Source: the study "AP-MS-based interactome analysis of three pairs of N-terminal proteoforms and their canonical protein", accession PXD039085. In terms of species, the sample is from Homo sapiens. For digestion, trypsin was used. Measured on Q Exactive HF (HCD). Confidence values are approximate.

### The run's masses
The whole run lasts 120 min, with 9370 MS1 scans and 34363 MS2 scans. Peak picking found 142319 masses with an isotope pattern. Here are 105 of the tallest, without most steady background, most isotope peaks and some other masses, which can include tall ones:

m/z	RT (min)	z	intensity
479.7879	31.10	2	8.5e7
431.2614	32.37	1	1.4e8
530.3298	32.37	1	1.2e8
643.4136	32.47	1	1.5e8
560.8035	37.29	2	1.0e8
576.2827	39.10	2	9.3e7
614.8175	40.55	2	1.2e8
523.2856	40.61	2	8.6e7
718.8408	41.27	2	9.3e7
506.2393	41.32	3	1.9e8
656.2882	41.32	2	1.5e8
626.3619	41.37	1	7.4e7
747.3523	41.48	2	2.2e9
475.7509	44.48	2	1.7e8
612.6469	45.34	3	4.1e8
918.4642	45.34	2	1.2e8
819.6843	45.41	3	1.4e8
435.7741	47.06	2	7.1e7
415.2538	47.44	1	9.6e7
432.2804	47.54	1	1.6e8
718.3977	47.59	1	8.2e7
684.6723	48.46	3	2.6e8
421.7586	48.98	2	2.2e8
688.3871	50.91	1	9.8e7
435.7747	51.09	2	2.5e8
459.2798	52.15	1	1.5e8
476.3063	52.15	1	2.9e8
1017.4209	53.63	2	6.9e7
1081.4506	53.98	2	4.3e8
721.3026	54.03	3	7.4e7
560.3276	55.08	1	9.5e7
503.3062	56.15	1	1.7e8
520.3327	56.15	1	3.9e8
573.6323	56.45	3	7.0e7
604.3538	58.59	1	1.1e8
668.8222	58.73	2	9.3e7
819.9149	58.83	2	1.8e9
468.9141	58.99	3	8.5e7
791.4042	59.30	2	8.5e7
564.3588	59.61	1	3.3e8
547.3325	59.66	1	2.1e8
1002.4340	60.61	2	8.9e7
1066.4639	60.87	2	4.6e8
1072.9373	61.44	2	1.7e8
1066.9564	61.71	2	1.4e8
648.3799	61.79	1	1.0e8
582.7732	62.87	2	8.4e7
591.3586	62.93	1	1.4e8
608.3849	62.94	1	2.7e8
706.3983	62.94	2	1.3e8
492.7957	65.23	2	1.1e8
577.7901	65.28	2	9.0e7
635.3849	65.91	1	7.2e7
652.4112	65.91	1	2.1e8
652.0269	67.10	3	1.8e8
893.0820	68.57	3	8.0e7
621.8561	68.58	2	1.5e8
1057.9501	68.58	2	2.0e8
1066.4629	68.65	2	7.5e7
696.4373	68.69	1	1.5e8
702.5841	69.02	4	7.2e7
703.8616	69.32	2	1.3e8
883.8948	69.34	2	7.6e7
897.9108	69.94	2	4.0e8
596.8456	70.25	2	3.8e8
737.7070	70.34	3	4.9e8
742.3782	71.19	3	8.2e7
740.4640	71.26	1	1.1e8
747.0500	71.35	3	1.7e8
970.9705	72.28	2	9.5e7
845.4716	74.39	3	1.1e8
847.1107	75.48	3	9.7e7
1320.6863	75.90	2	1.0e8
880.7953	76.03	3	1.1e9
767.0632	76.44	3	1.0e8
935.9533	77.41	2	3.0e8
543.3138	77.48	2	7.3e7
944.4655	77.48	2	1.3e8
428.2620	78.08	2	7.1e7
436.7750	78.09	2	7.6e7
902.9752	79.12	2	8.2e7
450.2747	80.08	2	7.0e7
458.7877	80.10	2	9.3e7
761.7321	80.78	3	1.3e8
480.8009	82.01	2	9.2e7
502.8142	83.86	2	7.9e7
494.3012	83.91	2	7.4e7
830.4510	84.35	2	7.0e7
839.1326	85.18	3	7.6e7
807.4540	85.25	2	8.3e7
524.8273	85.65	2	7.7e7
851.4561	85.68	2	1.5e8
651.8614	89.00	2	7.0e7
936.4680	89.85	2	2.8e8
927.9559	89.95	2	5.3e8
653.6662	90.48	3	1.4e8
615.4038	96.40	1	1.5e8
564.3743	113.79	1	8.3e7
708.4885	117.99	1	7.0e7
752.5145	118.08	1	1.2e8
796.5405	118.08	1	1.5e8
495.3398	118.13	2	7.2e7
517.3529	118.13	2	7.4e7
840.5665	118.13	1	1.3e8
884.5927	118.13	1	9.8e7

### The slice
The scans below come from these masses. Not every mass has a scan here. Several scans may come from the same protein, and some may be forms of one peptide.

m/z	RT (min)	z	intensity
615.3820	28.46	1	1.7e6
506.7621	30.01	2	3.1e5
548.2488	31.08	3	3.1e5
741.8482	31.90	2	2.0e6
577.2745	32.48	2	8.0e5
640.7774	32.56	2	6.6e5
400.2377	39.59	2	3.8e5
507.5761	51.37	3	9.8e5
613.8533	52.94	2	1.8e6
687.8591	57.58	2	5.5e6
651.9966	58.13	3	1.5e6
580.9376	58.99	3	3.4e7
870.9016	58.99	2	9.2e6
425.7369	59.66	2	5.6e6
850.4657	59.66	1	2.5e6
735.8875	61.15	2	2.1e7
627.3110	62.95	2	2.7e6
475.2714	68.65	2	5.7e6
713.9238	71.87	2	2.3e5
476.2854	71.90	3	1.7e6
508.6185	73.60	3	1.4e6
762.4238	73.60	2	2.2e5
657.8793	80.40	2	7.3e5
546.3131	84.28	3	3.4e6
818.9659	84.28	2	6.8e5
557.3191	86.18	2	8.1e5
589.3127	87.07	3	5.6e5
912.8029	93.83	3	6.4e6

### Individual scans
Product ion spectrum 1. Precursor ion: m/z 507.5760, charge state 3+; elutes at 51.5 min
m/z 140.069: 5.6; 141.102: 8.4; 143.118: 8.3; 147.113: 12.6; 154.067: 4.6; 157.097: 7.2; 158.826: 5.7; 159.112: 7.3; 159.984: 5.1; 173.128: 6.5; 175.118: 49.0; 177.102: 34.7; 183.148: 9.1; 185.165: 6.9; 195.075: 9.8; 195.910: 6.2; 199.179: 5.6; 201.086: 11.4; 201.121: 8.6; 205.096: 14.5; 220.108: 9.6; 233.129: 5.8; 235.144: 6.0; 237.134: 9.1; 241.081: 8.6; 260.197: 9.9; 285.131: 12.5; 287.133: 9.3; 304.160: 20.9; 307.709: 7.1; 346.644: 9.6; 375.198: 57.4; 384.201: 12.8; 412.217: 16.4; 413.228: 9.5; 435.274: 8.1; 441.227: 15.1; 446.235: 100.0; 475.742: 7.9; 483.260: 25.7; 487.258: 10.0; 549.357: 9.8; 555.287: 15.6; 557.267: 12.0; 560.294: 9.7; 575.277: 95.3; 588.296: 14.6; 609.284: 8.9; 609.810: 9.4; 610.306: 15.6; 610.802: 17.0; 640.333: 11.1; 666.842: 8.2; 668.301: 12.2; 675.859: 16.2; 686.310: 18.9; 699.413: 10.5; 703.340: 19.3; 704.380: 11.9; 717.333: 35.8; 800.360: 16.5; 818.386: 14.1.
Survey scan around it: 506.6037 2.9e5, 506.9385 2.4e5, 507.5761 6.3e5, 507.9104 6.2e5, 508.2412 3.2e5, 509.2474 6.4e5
Assigned peaks:
446.24: y4
575.28: y5
375.20: y3
175.12: y1
717.33: b6
177.10: a2
304.16: b3
703.34: y6
686.31: y6-NH3
800.36: b7-H2O
441.23: b4
588.30: b5
205.10: b2
818.39: b7
384.20: internal FVH
557.27: y5-H2O
201.09: internal EA
560.29: a5
413.23: a4
287.13: y2-NH3
237.13: internal VH
609.28: b11²⁺
Candidates:
#1 GFVHFETQEAAER: 0.99

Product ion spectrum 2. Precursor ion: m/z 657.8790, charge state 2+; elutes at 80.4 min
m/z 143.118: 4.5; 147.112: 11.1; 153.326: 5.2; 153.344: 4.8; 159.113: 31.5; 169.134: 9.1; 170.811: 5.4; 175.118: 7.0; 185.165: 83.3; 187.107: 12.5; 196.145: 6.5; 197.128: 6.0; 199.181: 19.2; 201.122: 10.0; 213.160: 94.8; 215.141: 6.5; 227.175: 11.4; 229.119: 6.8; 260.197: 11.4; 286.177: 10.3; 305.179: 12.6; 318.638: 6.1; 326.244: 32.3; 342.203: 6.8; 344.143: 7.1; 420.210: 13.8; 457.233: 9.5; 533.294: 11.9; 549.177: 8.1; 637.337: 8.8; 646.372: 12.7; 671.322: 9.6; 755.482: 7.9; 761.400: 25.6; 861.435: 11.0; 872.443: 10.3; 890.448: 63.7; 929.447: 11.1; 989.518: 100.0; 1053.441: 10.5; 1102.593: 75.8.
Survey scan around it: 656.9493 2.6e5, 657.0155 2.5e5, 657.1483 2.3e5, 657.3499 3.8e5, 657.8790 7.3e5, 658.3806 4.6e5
Assigned peaks:
989.52: y9
213.16: b2
185.17: a2
1102.59: y10
890.45: y8
326.24: b3
761.40: y7
199.18: internal LI-CO
420.21: y4
646.37: y6
305.18: y3
187.11: y2-NH3
533.29: y5
227.18: internal LI
147.11: y1
872.44: y8-H2O
201.12: internal VE-CO
344.14: internal VED
229.12: internal VE
342.20: internal IVE
Candidates:
#1 VLIVEDIIDTGK: 0.99

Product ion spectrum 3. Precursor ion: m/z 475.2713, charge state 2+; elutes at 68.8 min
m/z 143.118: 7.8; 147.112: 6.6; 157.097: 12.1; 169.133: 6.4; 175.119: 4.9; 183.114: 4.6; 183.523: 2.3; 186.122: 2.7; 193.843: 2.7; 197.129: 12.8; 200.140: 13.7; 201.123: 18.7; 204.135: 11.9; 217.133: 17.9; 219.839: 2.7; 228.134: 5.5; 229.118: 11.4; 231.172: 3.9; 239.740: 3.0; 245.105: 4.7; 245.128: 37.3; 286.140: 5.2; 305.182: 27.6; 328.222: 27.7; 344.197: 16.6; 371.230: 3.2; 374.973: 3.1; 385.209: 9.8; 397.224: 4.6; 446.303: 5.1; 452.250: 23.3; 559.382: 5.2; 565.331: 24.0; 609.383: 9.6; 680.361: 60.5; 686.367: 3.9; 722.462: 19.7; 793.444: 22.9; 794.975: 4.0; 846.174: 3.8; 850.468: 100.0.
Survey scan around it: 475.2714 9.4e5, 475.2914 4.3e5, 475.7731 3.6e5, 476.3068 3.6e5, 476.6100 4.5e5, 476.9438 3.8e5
Assigned peaks:
850.47: y8
680.36: y6
305.18: y3
565.33: y5
452.25: y4
793.44: y7
201.12: internal ID-CO
157.10: b2
204.14: y2
229.12: internal ID
385.21: b4
147.11: y1
286.14: internal GID
397.22: y7²⁺
186.12: y2-H2O
Candidates:
#1 VGIDIFTGK: 0.99

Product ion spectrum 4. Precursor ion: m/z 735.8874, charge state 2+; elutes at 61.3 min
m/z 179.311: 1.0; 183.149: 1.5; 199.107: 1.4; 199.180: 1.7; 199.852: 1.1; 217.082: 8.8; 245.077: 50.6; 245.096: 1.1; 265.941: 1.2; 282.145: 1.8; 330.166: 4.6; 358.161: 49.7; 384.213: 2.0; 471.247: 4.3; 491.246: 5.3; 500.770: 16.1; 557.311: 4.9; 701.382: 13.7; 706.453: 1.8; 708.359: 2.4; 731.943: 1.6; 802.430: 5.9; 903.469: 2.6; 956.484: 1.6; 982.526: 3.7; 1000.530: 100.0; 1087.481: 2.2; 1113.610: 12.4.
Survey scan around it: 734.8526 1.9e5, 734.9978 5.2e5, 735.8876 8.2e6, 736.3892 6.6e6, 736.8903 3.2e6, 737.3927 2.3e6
Assigned peaks:
1000.53: y9
245.08: b2
358.16: b3
500.77: y9²⁺
701.38: y6
1113.61: y10
217.08: a2
802.43: y7
491.25: y4
557.31: y10²⁺
330.17: a3
471.25: b4
982.53: y9-H2O
199.11: internal PT
Candidates:
#1 DEILPTTPISEQK: 0.99

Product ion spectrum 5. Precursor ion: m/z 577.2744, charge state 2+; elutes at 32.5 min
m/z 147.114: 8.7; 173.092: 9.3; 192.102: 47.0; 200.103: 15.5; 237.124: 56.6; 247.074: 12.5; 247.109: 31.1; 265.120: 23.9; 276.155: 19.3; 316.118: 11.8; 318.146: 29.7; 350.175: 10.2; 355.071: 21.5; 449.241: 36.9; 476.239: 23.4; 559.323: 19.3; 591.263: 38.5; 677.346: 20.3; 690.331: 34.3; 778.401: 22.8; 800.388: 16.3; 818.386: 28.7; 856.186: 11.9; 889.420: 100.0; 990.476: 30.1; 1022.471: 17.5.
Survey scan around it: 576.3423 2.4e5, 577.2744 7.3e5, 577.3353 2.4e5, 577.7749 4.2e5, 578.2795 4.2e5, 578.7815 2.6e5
Assigned peaks:
889.42: y8
237.12: a2
591.26: y5
690.33: y6
247.11: b2-H2O
990.48: y9
318.15: b3-H2O
818.39: y7
265.12: b2
476.24: y4
276.16: y2
800.39: y7-H2O
200.10: internal AQ
173.09: internal TA
147.11: y1
Candidates:
#1 YTAQVDAEEK: 0.99

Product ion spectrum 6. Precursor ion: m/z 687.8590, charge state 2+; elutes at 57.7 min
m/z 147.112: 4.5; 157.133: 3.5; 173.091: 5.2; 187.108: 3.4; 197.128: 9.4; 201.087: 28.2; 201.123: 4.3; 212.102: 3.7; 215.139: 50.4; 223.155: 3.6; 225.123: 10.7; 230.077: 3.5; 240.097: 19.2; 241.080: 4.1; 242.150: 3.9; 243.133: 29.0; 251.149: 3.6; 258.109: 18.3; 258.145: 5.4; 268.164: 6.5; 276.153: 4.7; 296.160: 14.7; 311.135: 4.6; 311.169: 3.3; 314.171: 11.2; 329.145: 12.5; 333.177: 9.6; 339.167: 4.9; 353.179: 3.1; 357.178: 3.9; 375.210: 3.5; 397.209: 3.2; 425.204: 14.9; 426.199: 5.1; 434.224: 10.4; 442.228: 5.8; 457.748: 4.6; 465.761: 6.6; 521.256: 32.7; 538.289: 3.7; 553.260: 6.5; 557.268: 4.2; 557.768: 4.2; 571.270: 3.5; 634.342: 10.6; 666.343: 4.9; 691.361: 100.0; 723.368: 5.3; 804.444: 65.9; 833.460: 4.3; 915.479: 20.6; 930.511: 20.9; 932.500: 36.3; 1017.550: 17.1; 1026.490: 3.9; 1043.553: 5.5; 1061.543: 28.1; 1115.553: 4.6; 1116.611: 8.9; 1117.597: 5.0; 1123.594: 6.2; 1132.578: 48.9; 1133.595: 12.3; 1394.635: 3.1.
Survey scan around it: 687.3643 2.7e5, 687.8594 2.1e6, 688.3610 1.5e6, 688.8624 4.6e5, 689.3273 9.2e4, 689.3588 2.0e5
Assigned peaks:
691.36: y7
804.44: y8
215.14: a2
1132.58: y11
932.50: y9
521.26: y5
243.13: b2
201.09: internal AE
1061.54: y10
915.48: y9-NH3
240.10: internal EQ-H2O
258.11: internal EQ
425.20: b4-H2O
296.16: b3-H2O
329.15: internal AEQ
314.17: b3
225.12: b2-H2O
634.34: y6
434.22: y4
333.18: y3
553.26: b5-H2O
442.23: internal LAEQ
258.15: y2-H2O
723.37: b7-H2O
173.09: internal AE-CO
666.34: b6-H2O
276.15: y2
311.14: internal AEQ-H2O
1115.55: y11-NH3
457.75: y9-H2O²⁺
147.11: y1
201.12: internal LS
242.15: internal QL
571.27: b5
Candidates:
#1 ELAEQLGLSTGEK: 0.99

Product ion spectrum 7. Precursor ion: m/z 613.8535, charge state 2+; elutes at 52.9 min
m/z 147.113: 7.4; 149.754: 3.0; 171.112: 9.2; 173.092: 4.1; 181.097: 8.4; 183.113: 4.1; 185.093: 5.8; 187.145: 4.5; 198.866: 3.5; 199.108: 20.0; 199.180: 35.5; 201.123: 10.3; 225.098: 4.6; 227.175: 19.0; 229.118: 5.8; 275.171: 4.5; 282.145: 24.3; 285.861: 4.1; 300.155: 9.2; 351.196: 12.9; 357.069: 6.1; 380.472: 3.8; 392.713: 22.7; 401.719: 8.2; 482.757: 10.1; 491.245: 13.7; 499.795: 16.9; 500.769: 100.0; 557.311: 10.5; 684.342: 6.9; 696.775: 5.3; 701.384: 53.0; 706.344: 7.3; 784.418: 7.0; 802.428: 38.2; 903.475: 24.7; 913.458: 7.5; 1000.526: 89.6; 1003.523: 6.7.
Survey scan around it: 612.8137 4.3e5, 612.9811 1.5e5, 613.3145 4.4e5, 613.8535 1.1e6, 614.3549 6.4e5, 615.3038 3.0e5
Against scan 4, this peptide measures about 244.07 Da lighter. Shared peaks include scan 4's y4, y6, y7, y9, y9²⁺ and y10²⁺. Shifted by that mass: that scan's b4 to 227.18 (b2 here).
Assigned peaks:
500.77: y9²⁺
1000.53: y9
701.38: y6
802.43: y7
199.18: a2
903.48: y8
282.15: internal PTT-H2O
392.71: y7-H2O²⁺
199.11: internal PT
227.18: b2
491.25: y4
351.20: y6²⁺
557.31: y10²⁺
201.12: internal IS
171.11: internal PT-CO
300.16: internal PTT
181.10: internal PT-H2O
401.72: y7²⁺
147.11: y1
784.42: y7-H2O
275.17: y2
183.11: internal IS-H2O
Candidates:
#1 ILPTTPISEQK: 0.99

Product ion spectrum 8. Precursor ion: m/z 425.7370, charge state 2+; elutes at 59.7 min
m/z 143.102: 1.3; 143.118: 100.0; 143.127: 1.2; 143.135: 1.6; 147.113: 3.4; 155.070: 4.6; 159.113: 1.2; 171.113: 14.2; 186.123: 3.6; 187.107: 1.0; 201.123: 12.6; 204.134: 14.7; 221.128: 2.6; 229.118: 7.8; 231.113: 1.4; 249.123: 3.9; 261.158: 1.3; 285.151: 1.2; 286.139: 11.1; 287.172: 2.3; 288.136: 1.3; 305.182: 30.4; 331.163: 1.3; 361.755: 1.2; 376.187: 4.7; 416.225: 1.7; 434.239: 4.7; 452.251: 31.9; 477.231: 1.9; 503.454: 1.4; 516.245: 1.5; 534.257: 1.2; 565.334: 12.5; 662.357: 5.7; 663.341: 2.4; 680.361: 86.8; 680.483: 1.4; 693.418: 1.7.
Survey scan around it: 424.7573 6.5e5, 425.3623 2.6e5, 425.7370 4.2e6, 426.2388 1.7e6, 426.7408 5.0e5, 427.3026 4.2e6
Relative to scan 3, the neutral mass is about 99.07 Da lighter. Shared peaks include scan 3's y1, y2, y3, y4, y5 and y6. Shifted by that mass: scan 3's b4 to 286.14 (b3 here).
Assigned peaks:
143.12: a2
680.36: y6
452.25: y4
305.18: y3
204.13: y2
171.11: b2
201.12: internal ID-CO
565.33: y5
286.14: b3
229.12: internal ID
662.36: y6-H2O
434.24: y4-H2O
376.19: internal DIF
249.12: internal FT
186.12: y2-H2O
147.11: y1
221.13: internal FT-CO
663.34: y6-NH3
287.17: y3-H2O
477.23: internal DIFT
231.11: internal FT-H2O
261.16: internal IF
187.11: y2-NH3
Candidates:
#1 GIDIFTGK: 0.99

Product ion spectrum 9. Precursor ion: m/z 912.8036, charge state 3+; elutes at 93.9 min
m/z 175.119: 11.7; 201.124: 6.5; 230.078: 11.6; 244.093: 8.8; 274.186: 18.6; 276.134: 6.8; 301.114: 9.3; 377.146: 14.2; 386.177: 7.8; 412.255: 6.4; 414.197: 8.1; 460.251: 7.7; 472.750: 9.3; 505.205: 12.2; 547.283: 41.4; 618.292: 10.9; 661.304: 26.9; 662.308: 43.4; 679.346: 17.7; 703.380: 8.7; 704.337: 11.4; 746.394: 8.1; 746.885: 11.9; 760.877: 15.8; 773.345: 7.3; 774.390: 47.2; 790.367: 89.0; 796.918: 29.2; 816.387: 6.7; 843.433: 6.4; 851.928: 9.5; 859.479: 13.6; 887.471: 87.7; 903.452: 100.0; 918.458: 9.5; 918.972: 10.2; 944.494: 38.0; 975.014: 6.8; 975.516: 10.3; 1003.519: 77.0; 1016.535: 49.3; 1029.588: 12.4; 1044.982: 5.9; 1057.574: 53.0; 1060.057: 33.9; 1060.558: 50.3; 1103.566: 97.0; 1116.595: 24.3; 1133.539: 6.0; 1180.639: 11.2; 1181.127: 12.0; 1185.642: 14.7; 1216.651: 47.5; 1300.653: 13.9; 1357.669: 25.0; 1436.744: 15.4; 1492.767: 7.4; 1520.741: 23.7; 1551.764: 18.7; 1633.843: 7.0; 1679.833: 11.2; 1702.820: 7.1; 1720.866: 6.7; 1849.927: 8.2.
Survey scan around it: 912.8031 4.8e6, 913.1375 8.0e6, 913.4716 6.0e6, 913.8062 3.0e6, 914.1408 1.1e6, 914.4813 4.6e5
Assigned peaks:
903.45: y8
1103.57: y10
790.37: y7
887.47: b7
1057.57: b9
1016.54: y9
1216.65: y11
774.39: b6
662.31: y6
547.28: y5
944.49: b8
661.30: b5
1520.74: b13
1551.76: y14
274.19: y2
679.35: b12²⁺
760.88: b13²⁺
1436.74: y13
1185.64: b10
377.15: internal NDF
1300.65: b11
859.48: a7
1029.59: a9
505.21: internal NDFQ
175.12: y1
230.08: internal ND
1679.83: y15
851.93: b15-H2O²⁺
301.11: internal QDG
472.75: b8²⁺
244.09: internal QD
1849.93: y17
414.20: internal GIQD
746.39: a6
386.18: b3
460.25: y4
773.35: y7-NH3
1633.84: b14
276.13: internal FQ
1720.87: b15
201.12: internal LS
412.26: internal QLIG
Candidates:
#1 RNDFQLIGIQDGYLSLLQDSGEVR: 0.99

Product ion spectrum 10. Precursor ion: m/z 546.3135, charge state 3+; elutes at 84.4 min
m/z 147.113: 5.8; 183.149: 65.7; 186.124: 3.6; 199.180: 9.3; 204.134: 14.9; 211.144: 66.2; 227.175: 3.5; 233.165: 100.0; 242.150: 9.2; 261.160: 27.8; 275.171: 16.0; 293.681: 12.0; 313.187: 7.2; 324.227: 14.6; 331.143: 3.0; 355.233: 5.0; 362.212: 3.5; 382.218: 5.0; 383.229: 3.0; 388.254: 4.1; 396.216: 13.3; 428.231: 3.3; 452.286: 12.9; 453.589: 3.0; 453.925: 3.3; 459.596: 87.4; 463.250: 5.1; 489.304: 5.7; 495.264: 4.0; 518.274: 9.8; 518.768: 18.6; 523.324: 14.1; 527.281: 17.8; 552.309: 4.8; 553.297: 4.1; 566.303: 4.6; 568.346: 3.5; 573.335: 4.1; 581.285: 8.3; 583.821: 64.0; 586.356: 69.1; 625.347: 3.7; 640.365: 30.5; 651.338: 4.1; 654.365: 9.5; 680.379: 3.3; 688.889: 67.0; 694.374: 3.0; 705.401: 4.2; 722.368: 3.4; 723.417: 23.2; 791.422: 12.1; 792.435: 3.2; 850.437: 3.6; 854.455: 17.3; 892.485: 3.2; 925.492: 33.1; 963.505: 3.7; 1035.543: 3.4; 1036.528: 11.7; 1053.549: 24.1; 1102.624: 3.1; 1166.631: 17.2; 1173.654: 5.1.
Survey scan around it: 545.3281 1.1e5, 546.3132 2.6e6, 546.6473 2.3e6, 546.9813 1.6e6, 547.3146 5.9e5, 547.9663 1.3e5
Assigned peaks:
233.17: a2
459.60: y13³⁺
586.36: y6
688.89: y13²⁺
211.14: internal PL
183.15: internal PL-CO
583.82: y11²⁺
925.49: y9
640.37: y12²⁺
261.16: b2
1053.55: y10
723.42: y7
518.77: y10-NH3²⁺
527.28: y10²⁺
854.46: y8
1166.63: y11
275.17: y3
204.13: y2
324.23: internal PLI
523.32: internal PLIQA
452.29: internal PLIQ
293.68: y6²⁺
1036.53: y10-NH3
518.27: y10-H2O²⁺
654.37: internal PLIQAM
199.18: internal LI-CO
242.15: internal IQ
313.19: internal IQA
147.11: y1
489.30: y5
463.25: y9²⁺
355.23: internal LIQ
566.30: b10-NH3²⁺
705.40: y7-H2O
388.25: y4
625.35: b11²⁺
186.12: y2-H2O
568.35: y6-H2O
362.21: y7²⁺
227.18: internal LI
1035.54: y10-H2O
680.38: y13-NH3²⁺
383.23: internal PTLA
331.14: internal QAM
Candidates:
#1 LFPLIQAMHPTLAGK: 0.99

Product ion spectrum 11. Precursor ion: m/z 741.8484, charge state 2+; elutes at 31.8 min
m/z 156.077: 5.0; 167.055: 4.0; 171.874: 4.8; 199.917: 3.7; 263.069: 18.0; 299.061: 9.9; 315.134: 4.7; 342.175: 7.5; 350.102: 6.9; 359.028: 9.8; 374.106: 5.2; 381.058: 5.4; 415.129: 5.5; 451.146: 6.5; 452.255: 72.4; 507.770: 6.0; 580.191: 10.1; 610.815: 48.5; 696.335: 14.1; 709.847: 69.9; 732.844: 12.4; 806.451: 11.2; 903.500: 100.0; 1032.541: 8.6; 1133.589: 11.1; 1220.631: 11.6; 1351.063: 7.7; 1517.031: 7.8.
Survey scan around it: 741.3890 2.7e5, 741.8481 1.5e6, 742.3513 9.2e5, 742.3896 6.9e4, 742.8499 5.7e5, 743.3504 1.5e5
Assigned peaks: no assignments
Candidates: none found

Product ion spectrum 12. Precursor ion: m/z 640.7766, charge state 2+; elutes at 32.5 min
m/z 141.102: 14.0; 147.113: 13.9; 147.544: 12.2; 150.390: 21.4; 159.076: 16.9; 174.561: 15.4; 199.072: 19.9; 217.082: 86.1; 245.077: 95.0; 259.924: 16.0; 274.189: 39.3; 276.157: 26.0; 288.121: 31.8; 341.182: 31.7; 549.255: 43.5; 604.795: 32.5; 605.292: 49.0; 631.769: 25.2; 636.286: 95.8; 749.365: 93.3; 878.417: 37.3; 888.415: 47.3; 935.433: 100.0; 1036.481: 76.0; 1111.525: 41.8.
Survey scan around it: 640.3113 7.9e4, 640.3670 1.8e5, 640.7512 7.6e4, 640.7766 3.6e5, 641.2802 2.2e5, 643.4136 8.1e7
Assigned peaks:
935.43: y9
636.29: y6
245.08: b2
749.37: y7
217.08: a2
1036.48: y10
549.26: y5
878.42: y8
288.12: internal ETG
276.16: y2
631.77: precursor-H2O²⁺
159.08: internal TG
147.11: y1
Candidates:
#1 DETGELSSADEK: 0.99

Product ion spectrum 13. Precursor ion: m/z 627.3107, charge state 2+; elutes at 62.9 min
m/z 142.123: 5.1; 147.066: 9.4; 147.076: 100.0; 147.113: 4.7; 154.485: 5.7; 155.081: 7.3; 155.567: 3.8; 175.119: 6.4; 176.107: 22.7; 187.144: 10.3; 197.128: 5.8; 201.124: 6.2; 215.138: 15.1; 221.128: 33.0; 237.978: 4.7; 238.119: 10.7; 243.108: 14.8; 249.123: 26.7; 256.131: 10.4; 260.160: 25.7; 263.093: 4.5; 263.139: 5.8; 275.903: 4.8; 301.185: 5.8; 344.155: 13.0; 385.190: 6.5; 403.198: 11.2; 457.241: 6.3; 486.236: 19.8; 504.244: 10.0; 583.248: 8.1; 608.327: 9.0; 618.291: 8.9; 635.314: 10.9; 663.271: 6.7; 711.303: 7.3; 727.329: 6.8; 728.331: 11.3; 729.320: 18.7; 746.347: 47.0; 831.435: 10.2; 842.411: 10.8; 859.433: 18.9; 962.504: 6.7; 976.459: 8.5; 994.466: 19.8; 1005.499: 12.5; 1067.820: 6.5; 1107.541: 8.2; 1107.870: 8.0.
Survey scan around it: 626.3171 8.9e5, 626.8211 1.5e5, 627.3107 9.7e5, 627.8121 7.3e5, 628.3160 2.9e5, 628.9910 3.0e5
Assigned peaks:
147.08: y1
221.13: a2
249.12: b2
260.16: y2
486.24: b5-H2O
994.47: b9
243.11: internal NQ
344.16: internal TNQ
1005.50: y9
403.20: b4
238.12: internal TPG-H2O
256.13: internal TPG
504.24: b5
618.29: internal PGTFTN
976.46: b9-H2O
1107.54: b10
155.08: internal PG
385.19: b4-H2O
457.24: internal TNQI
Candidates:
#1 FTPGTFTNQIQ: 0.99

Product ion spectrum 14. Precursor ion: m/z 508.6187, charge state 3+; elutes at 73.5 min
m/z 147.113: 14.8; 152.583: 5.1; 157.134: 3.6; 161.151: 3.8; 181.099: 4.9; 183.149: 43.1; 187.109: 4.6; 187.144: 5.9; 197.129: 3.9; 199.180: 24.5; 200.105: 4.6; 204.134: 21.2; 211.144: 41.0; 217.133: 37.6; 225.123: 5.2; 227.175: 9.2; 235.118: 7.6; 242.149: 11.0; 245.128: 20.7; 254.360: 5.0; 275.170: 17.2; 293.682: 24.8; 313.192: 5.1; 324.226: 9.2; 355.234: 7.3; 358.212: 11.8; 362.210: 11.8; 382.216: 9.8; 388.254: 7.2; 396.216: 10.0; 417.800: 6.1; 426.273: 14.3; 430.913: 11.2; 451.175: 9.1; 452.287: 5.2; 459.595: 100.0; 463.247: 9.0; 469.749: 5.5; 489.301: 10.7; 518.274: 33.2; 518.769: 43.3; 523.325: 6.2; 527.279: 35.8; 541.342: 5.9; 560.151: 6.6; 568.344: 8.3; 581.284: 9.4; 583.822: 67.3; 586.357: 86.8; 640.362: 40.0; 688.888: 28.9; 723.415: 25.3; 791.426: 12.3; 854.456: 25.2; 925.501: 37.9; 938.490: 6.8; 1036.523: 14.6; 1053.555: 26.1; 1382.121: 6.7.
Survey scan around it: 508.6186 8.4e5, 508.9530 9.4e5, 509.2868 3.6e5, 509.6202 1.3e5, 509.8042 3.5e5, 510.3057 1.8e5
Against scan 10, this peptide measures about 113.08 Da lighter. The peaks in common include scan 10's y9, y9²⁺, y10, y10²⁺, y11²⁺, y12²⁺, y13²⁺ and y13³⁺.
Assigned peaks:
459.60: y13³⁺
586.36: y6
583.82: y11²⁺
518.77: y10-NH3²⁺
183.15: internal PL-CO
211.14: internal PL
640.36: y12²⁺
925.50: y9
217.13: a2
527.28: y10²⁺
518.27: b9²⁺
688.89: y13²⁺
1053.56: y10
723.42: y7
854.46: y8
293.68: y6²⁺
199.18: internal LI-CO
204.13: y2
245.13: b2
275.17: y3
147.11: y1
1036.52: y10-NH3
426.27: internal LIQA
358.21: b3
362.21: y7²⁺
242.15: internal IQ
489.30: y5
227.18: internal LI
324.23: internal PLI
463.25: y9²⁺
568.34: y6-H2O
235.12: internal HP
355.23: internal LIQ
388.25: y4
938.49: b8
523.33: internal PLIQA
469.75: b8²⁺
452.29: internal PLIQ
187.11: y2-NH3
Candidates:
#1 FPLIQAMHPTLAGK: 0.99

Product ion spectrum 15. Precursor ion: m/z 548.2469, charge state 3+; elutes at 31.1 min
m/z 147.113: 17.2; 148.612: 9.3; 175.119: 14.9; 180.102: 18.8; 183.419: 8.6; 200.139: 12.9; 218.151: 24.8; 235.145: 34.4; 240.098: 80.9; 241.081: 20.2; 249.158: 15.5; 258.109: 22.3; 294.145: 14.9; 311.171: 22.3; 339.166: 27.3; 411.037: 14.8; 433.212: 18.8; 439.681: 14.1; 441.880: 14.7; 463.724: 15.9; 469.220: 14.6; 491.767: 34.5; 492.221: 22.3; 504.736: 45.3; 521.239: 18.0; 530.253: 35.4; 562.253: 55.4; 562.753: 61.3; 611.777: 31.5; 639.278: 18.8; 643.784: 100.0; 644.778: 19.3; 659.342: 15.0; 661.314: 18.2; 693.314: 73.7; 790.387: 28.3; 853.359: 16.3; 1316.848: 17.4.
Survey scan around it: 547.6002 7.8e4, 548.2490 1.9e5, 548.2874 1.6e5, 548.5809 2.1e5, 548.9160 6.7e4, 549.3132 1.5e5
Assigned peaks:
643.78: y11²⁺
240.10: b2-H2O
693.31: y12²⁺
562.75: y10²⁺ isotope
562.25: y10²⁺
504.74: y9²⁺
530.25: y10-CH4SO²⁺
339.17: b3-H2O
218.15: y2
258.11: b2
241.08: b2-NH3
661.31: y12-CH4SO²⁺
147.11: y1
469.22: y8²⁺
200.14: y2-H2O
Candidates:
#1 EQVYDAM[Oxidation]GEKEEAK: 0.99

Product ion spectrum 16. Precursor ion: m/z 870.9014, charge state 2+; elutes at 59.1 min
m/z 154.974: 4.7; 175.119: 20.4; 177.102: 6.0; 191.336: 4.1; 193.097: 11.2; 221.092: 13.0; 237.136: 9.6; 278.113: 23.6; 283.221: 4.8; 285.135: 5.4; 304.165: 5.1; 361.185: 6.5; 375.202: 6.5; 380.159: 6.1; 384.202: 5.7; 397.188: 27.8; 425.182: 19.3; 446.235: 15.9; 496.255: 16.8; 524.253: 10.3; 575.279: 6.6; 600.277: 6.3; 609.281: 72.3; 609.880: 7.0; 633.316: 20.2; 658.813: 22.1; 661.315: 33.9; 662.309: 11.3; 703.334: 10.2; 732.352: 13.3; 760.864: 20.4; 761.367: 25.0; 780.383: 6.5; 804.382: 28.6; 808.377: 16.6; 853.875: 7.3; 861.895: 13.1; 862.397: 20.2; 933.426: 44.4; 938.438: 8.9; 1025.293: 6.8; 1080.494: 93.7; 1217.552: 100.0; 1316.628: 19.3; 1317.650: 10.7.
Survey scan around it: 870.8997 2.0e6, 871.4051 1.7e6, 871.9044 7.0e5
Compared with scan 1, the neutral mass is about 220.08 Da heavier. Recurring here: scan 1's y1, y3, y4, y5 and y6. Moved by the same mass: scan 1's b2 to 425.18 (b4 here), b3 to 524.25 (b5 here), b4 to 661.32 (b6 here), b5 to 808.38 (b7 here).
Assigned peaks:
1217.55: y10
1080.49: y9
609.28: y10²⁺
933.43: y8
661.32: b6
804.38: y7
397.19: a4
761.37: y13²⁺ isotope
278.11: b3
658.81: y11²⁺
760.86: y13²⁺
175.12: y1
633.32: a6
862.40: precursor-NH3²⁺
1316.63: y11
425.18: b4
496.26: a5
808.38: b7
446.24: y4
732.35: y12²⁺
861.90: precursor-H2O²⁺
221.09: b2
193.10: a2
524.25: b5
703.33: y6
237.14: internal VH
575.28: y5
375.20: y3
780.38: a7
600.28: y10-H2O²⁺
384.20: internal FVH
285.14: internal HF
304.17: y2
Candidates:
#1 GYGFVHFETQEAAER: 0.99

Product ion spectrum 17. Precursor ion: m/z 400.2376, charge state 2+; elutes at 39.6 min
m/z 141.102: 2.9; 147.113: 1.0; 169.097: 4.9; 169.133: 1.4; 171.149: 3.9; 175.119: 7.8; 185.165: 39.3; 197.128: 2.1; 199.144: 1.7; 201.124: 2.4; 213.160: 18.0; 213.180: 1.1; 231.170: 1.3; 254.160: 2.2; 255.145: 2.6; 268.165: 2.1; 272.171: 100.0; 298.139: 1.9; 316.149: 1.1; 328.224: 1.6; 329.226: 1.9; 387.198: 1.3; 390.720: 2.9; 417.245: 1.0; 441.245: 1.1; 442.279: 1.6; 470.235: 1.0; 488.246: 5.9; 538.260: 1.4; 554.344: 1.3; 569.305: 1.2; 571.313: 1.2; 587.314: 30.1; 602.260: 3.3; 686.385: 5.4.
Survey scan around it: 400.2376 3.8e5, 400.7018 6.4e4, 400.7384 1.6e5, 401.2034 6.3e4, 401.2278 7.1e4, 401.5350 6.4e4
Assigned peaks:
272.17: y2
185.17: a2
587.31: y5
213.16: b2
175.12: y1
488.25: y4
686.39: y6
171.15: internal VV-CO
255.15: y2-NH3
201.12: internal VT
254.16: y2-H2O
298.14: internal VTD-H2O
199.14: internal VV
387.20: y3
569.31: y5-H2O
316.15: internal VTD
470.24: y4-H2O
Candidates:
#1 LVVTDPR: 0.99

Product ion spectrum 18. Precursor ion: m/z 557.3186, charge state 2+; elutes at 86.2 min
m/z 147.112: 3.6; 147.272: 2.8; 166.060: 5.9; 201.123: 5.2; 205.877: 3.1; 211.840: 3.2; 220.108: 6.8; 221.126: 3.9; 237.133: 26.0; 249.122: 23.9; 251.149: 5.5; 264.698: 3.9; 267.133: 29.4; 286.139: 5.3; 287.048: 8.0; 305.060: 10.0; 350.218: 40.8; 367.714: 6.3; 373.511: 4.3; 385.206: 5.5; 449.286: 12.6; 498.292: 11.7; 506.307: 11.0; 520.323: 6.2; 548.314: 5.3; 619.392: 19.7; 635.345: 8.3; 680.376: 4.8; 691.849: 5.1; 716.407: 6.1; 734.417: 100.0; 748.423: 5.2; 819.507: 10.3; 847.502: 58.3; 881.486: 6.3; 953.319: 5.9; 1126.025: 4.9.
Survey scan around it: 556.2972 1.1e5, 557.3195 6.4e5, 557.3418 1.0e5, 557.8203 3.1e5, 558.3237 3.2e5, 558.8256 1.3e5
Assigned peaks:
734.42: b7
847.50: b8
350.22: b3
267.13: y2
237.13: b2
249.12: y2-H2O
619.39: b6
449.29: b4
506.31: b5
819.51: a8
367.71: b7²⁺
716.41: b7-H2O
251.15: internal HL
385.21: internal VGID
548.31: precursor-H2O²⁺
286.14: internal GID
Candidates:
#1 VHLVGIDIFT: 0.99

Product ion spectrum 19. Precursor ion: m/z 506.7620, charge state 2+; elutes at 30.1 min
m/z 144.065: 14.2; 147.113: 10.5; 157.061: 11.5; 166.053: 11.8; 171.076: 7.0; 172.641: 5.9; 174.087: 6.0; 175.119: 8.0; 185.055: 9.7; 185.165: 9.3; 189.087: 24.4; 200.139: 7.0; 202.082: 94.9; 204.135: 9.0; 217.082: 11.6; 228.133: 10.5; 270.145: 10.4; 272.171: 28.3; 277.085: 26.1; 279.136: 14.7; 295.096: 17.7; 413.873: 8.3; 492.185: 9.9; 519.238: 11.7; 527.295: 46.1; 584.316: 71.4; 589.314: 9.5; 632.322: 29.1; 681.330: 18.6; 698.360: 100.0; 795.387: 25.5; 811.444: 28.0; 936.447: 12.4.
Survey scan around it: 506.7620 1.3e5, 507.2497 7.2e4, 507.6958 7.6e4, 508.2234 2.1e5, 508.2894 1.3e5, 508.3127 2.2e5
Assigned peaks:
698.36: y7
202.08: b2
584.32: y6
527.30: y5
272.17: y2
811.44: y8
681.33: y7-NH3
228.13: internal NI
185.06: b2-NH3
175.12: y1
200.14: internal NI-CO
174.09: a2
Candidates:
#1 SNINGPGTPR: 0.99

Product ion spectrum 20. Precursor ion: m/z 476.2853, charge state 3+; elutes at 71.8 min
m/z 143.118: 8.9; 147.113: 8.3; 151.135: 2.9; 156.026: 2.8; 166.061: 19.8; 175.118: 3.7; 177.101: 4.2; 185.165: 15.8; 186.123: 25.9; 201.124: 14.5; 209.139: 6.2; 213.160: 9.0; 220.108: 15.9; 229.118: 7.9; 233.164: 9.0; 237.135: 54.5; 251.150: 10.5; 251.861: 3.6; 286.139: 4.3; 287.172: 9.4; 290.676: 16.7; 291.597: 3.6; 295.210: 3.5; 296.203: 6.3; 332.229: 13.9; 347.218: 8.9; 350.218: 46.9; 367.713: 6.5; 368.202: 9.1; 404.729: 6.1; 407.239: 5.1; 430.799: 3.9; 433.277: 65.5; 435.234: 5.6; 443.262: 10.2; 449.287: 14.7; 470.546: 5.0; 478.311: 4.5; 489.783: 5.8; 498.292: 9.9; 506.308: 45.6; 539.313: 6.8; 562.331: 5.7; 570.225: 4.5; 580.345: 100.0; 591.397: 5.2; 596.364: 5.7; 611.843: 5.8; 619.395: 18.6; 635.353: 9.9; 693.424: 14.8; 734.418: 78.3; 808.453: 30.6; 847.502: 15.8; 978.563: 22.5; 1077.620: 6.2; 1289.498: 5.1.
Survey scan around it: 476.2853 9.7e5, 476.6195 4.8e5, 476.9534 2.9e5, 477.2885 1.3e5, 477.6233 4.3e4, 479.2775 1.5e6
Against scan 18, this peptide measures about 313.21 Da heavier. Shared peaks include scan 18's b2, b3, b4, b5, b6, b7, b7²⁺ and b8. Shifted by that mass: scan 18's y2 to 580.35 (y5 here).
Assigned peaks:
580.35: y5
734.42: b7
433.28: y4
237.14: b2
350.22: b3
506.31: b5
808.45: y7
186.12: internal GK
978.56: y9
619.40: b6
290.68: y5²⁺
847.50: b8
185.17: internal LV-CO
693.42: y6
449.29: b4
201.12: internal ID-CO
332.23: y3
251.15: internal HL
443.26: y12³⁺
287.17: internal TGK
213.16: internal LV
347.22: y6²⁺
147.11: y1
229.12: internal ID
539.31: y10²⁺
367.71: b7²⁺
1077.62: y10
209.14: a2
404.73: y7²⁺
489.78: y9²⁺
562.33: y5-H2O
591.40: a6
407.24: internal HLVG
478.31: a5
286.14: internal GID
Candidates:
#1 VHLVGIDIFTGKK: 0.99

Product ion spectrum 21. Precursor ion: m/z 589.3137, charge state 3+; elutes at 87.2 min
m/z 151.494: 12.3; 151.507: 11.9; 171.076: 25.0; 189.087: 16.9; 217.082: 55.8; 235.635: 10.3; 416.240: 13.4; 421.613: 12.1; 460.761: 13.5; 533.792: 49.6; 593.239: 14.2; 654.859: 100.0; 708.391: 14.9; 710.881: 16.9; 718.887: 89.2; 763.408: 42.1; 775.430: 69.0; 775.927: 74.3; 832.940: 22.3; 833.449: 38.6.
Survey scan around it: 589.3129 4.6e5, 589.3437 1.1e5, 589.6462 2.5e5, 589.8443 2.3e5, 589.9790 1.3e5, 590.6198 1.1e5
Assigned peaks:
654.86: y11²⁺
718.89: y12²⁺
775.93: y13²⁺ isotope
775.43: y13²⁺
217.08: b2
533.79: y9²⁺
763.41: y7
833.45: y14²⁺ isotope
832.94: y14²⁺
189.09: a2
Candidates:
#1 TDLQELFRPFGSISR: 0.90

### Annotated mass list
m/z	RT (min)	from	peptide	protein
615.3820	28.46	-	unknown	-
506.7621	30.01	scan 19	SNINGPGTPR	PPP4R2
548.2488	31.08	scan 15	EQVYDAM[Oxidation]GEKEEAK	NASP
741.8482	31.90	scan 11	unknown	-
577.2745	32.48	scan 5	YTAQVDAEEK	ATP5PD
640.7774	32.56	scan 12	DETGELSSADEK	UPF1
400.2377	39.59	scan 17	LVVTDPR	RPSA (or a close relative)
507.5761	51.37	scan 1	GFVHFETQEAAER	PABPC1
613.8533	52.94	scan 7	ILPTTPISEQK	RPS3
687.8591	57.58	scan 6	ELAEQLGLSTGEK	EIF3G
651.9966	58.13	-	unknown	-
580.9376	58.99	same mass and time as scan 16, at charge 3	GYGFVHFETQEAAER	PABPC1
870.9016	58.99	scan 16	GYGFVHFETQEAAER	PABPC1
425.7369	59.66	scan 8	GIDIFTGK	EIF5A (or a close relative)
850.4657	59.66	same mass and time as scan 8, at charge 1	GIDIFTGK	EIF5A (or a close relative)
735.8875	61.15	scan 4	DEILPTTPISEQK	RPS3
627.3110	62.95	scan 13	FTPGTFTNQIQ	RPSA (or a close relative)
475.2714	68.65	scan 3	VGIDIFTGK	EIF5A (or a close relative)
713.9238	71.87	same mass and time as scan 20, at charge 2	VHLVGIDIFTGKK	EIF5A (or a close relative)
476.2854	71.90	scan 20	VHLVGIDIFTGKK	EIF5A (or a close relative)
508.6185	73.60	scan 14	FPLIQAMHPTLAGK	PABPC1 (or a close relative)
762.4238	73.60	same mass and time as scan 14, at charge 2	FPLIQAMHPTLAGK	PABPC1 (or a close relative)
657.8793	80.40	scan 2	VLIVEDIIDTGK	HPRT1
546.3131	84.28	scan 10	LFPLIQAMHPTLAGK	PABPC1 (or a close relative)
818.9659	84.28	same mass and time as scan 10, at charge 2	LFPLIQAMHPTLAGK	PABPC1 (or a close relative)
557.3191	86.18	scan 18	VHLVGIDIFT	EIF5A (or a close relative)
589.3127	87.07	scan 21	TDLQELFRPFGSISR	EIF3G
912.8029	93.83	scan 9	RNDFQLIGIQDGYLSLLQDSGEVR	EIF5A

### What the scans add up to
- Scans 1, 10, 14 and 16: 4 peptides of Polyadenylate-binding protein 1 (PABPC1, P11940). These scans cover residues 139-153 and 566-580 of its 636 residues. 2 of the peptides could also come from a close relative.
- Scans 3, 8, 9, 18 and 20: 5 peptides of Eukaryotic translation initiation factor 5A-1 (EIF5A, P63241). These scans cover residues 56-68 and 86-109 of its 154 residues. 4 of the peptides could also come from a close relative.
- Scans 4 and 7: 2 peptides of Small ribosomal subunit protein uS3 (RPS3, P23396). These scans cover residues 215-227 of its 243 residues.
- Scans 6 and 21: 2 peptides of Eukaryotic translation initiation factor 3 subunit G (EIF3G, O75821). These scans cover residues 181-193 and 253-267 of its 320 residues.
- Scans 13 and 17: 2 peptides of Small ribosomal subunit protein uS2 (RPSA, P08865). These scans cover residues 103-113 and 122-128 of its 295 residues. Each could also come from a close relative.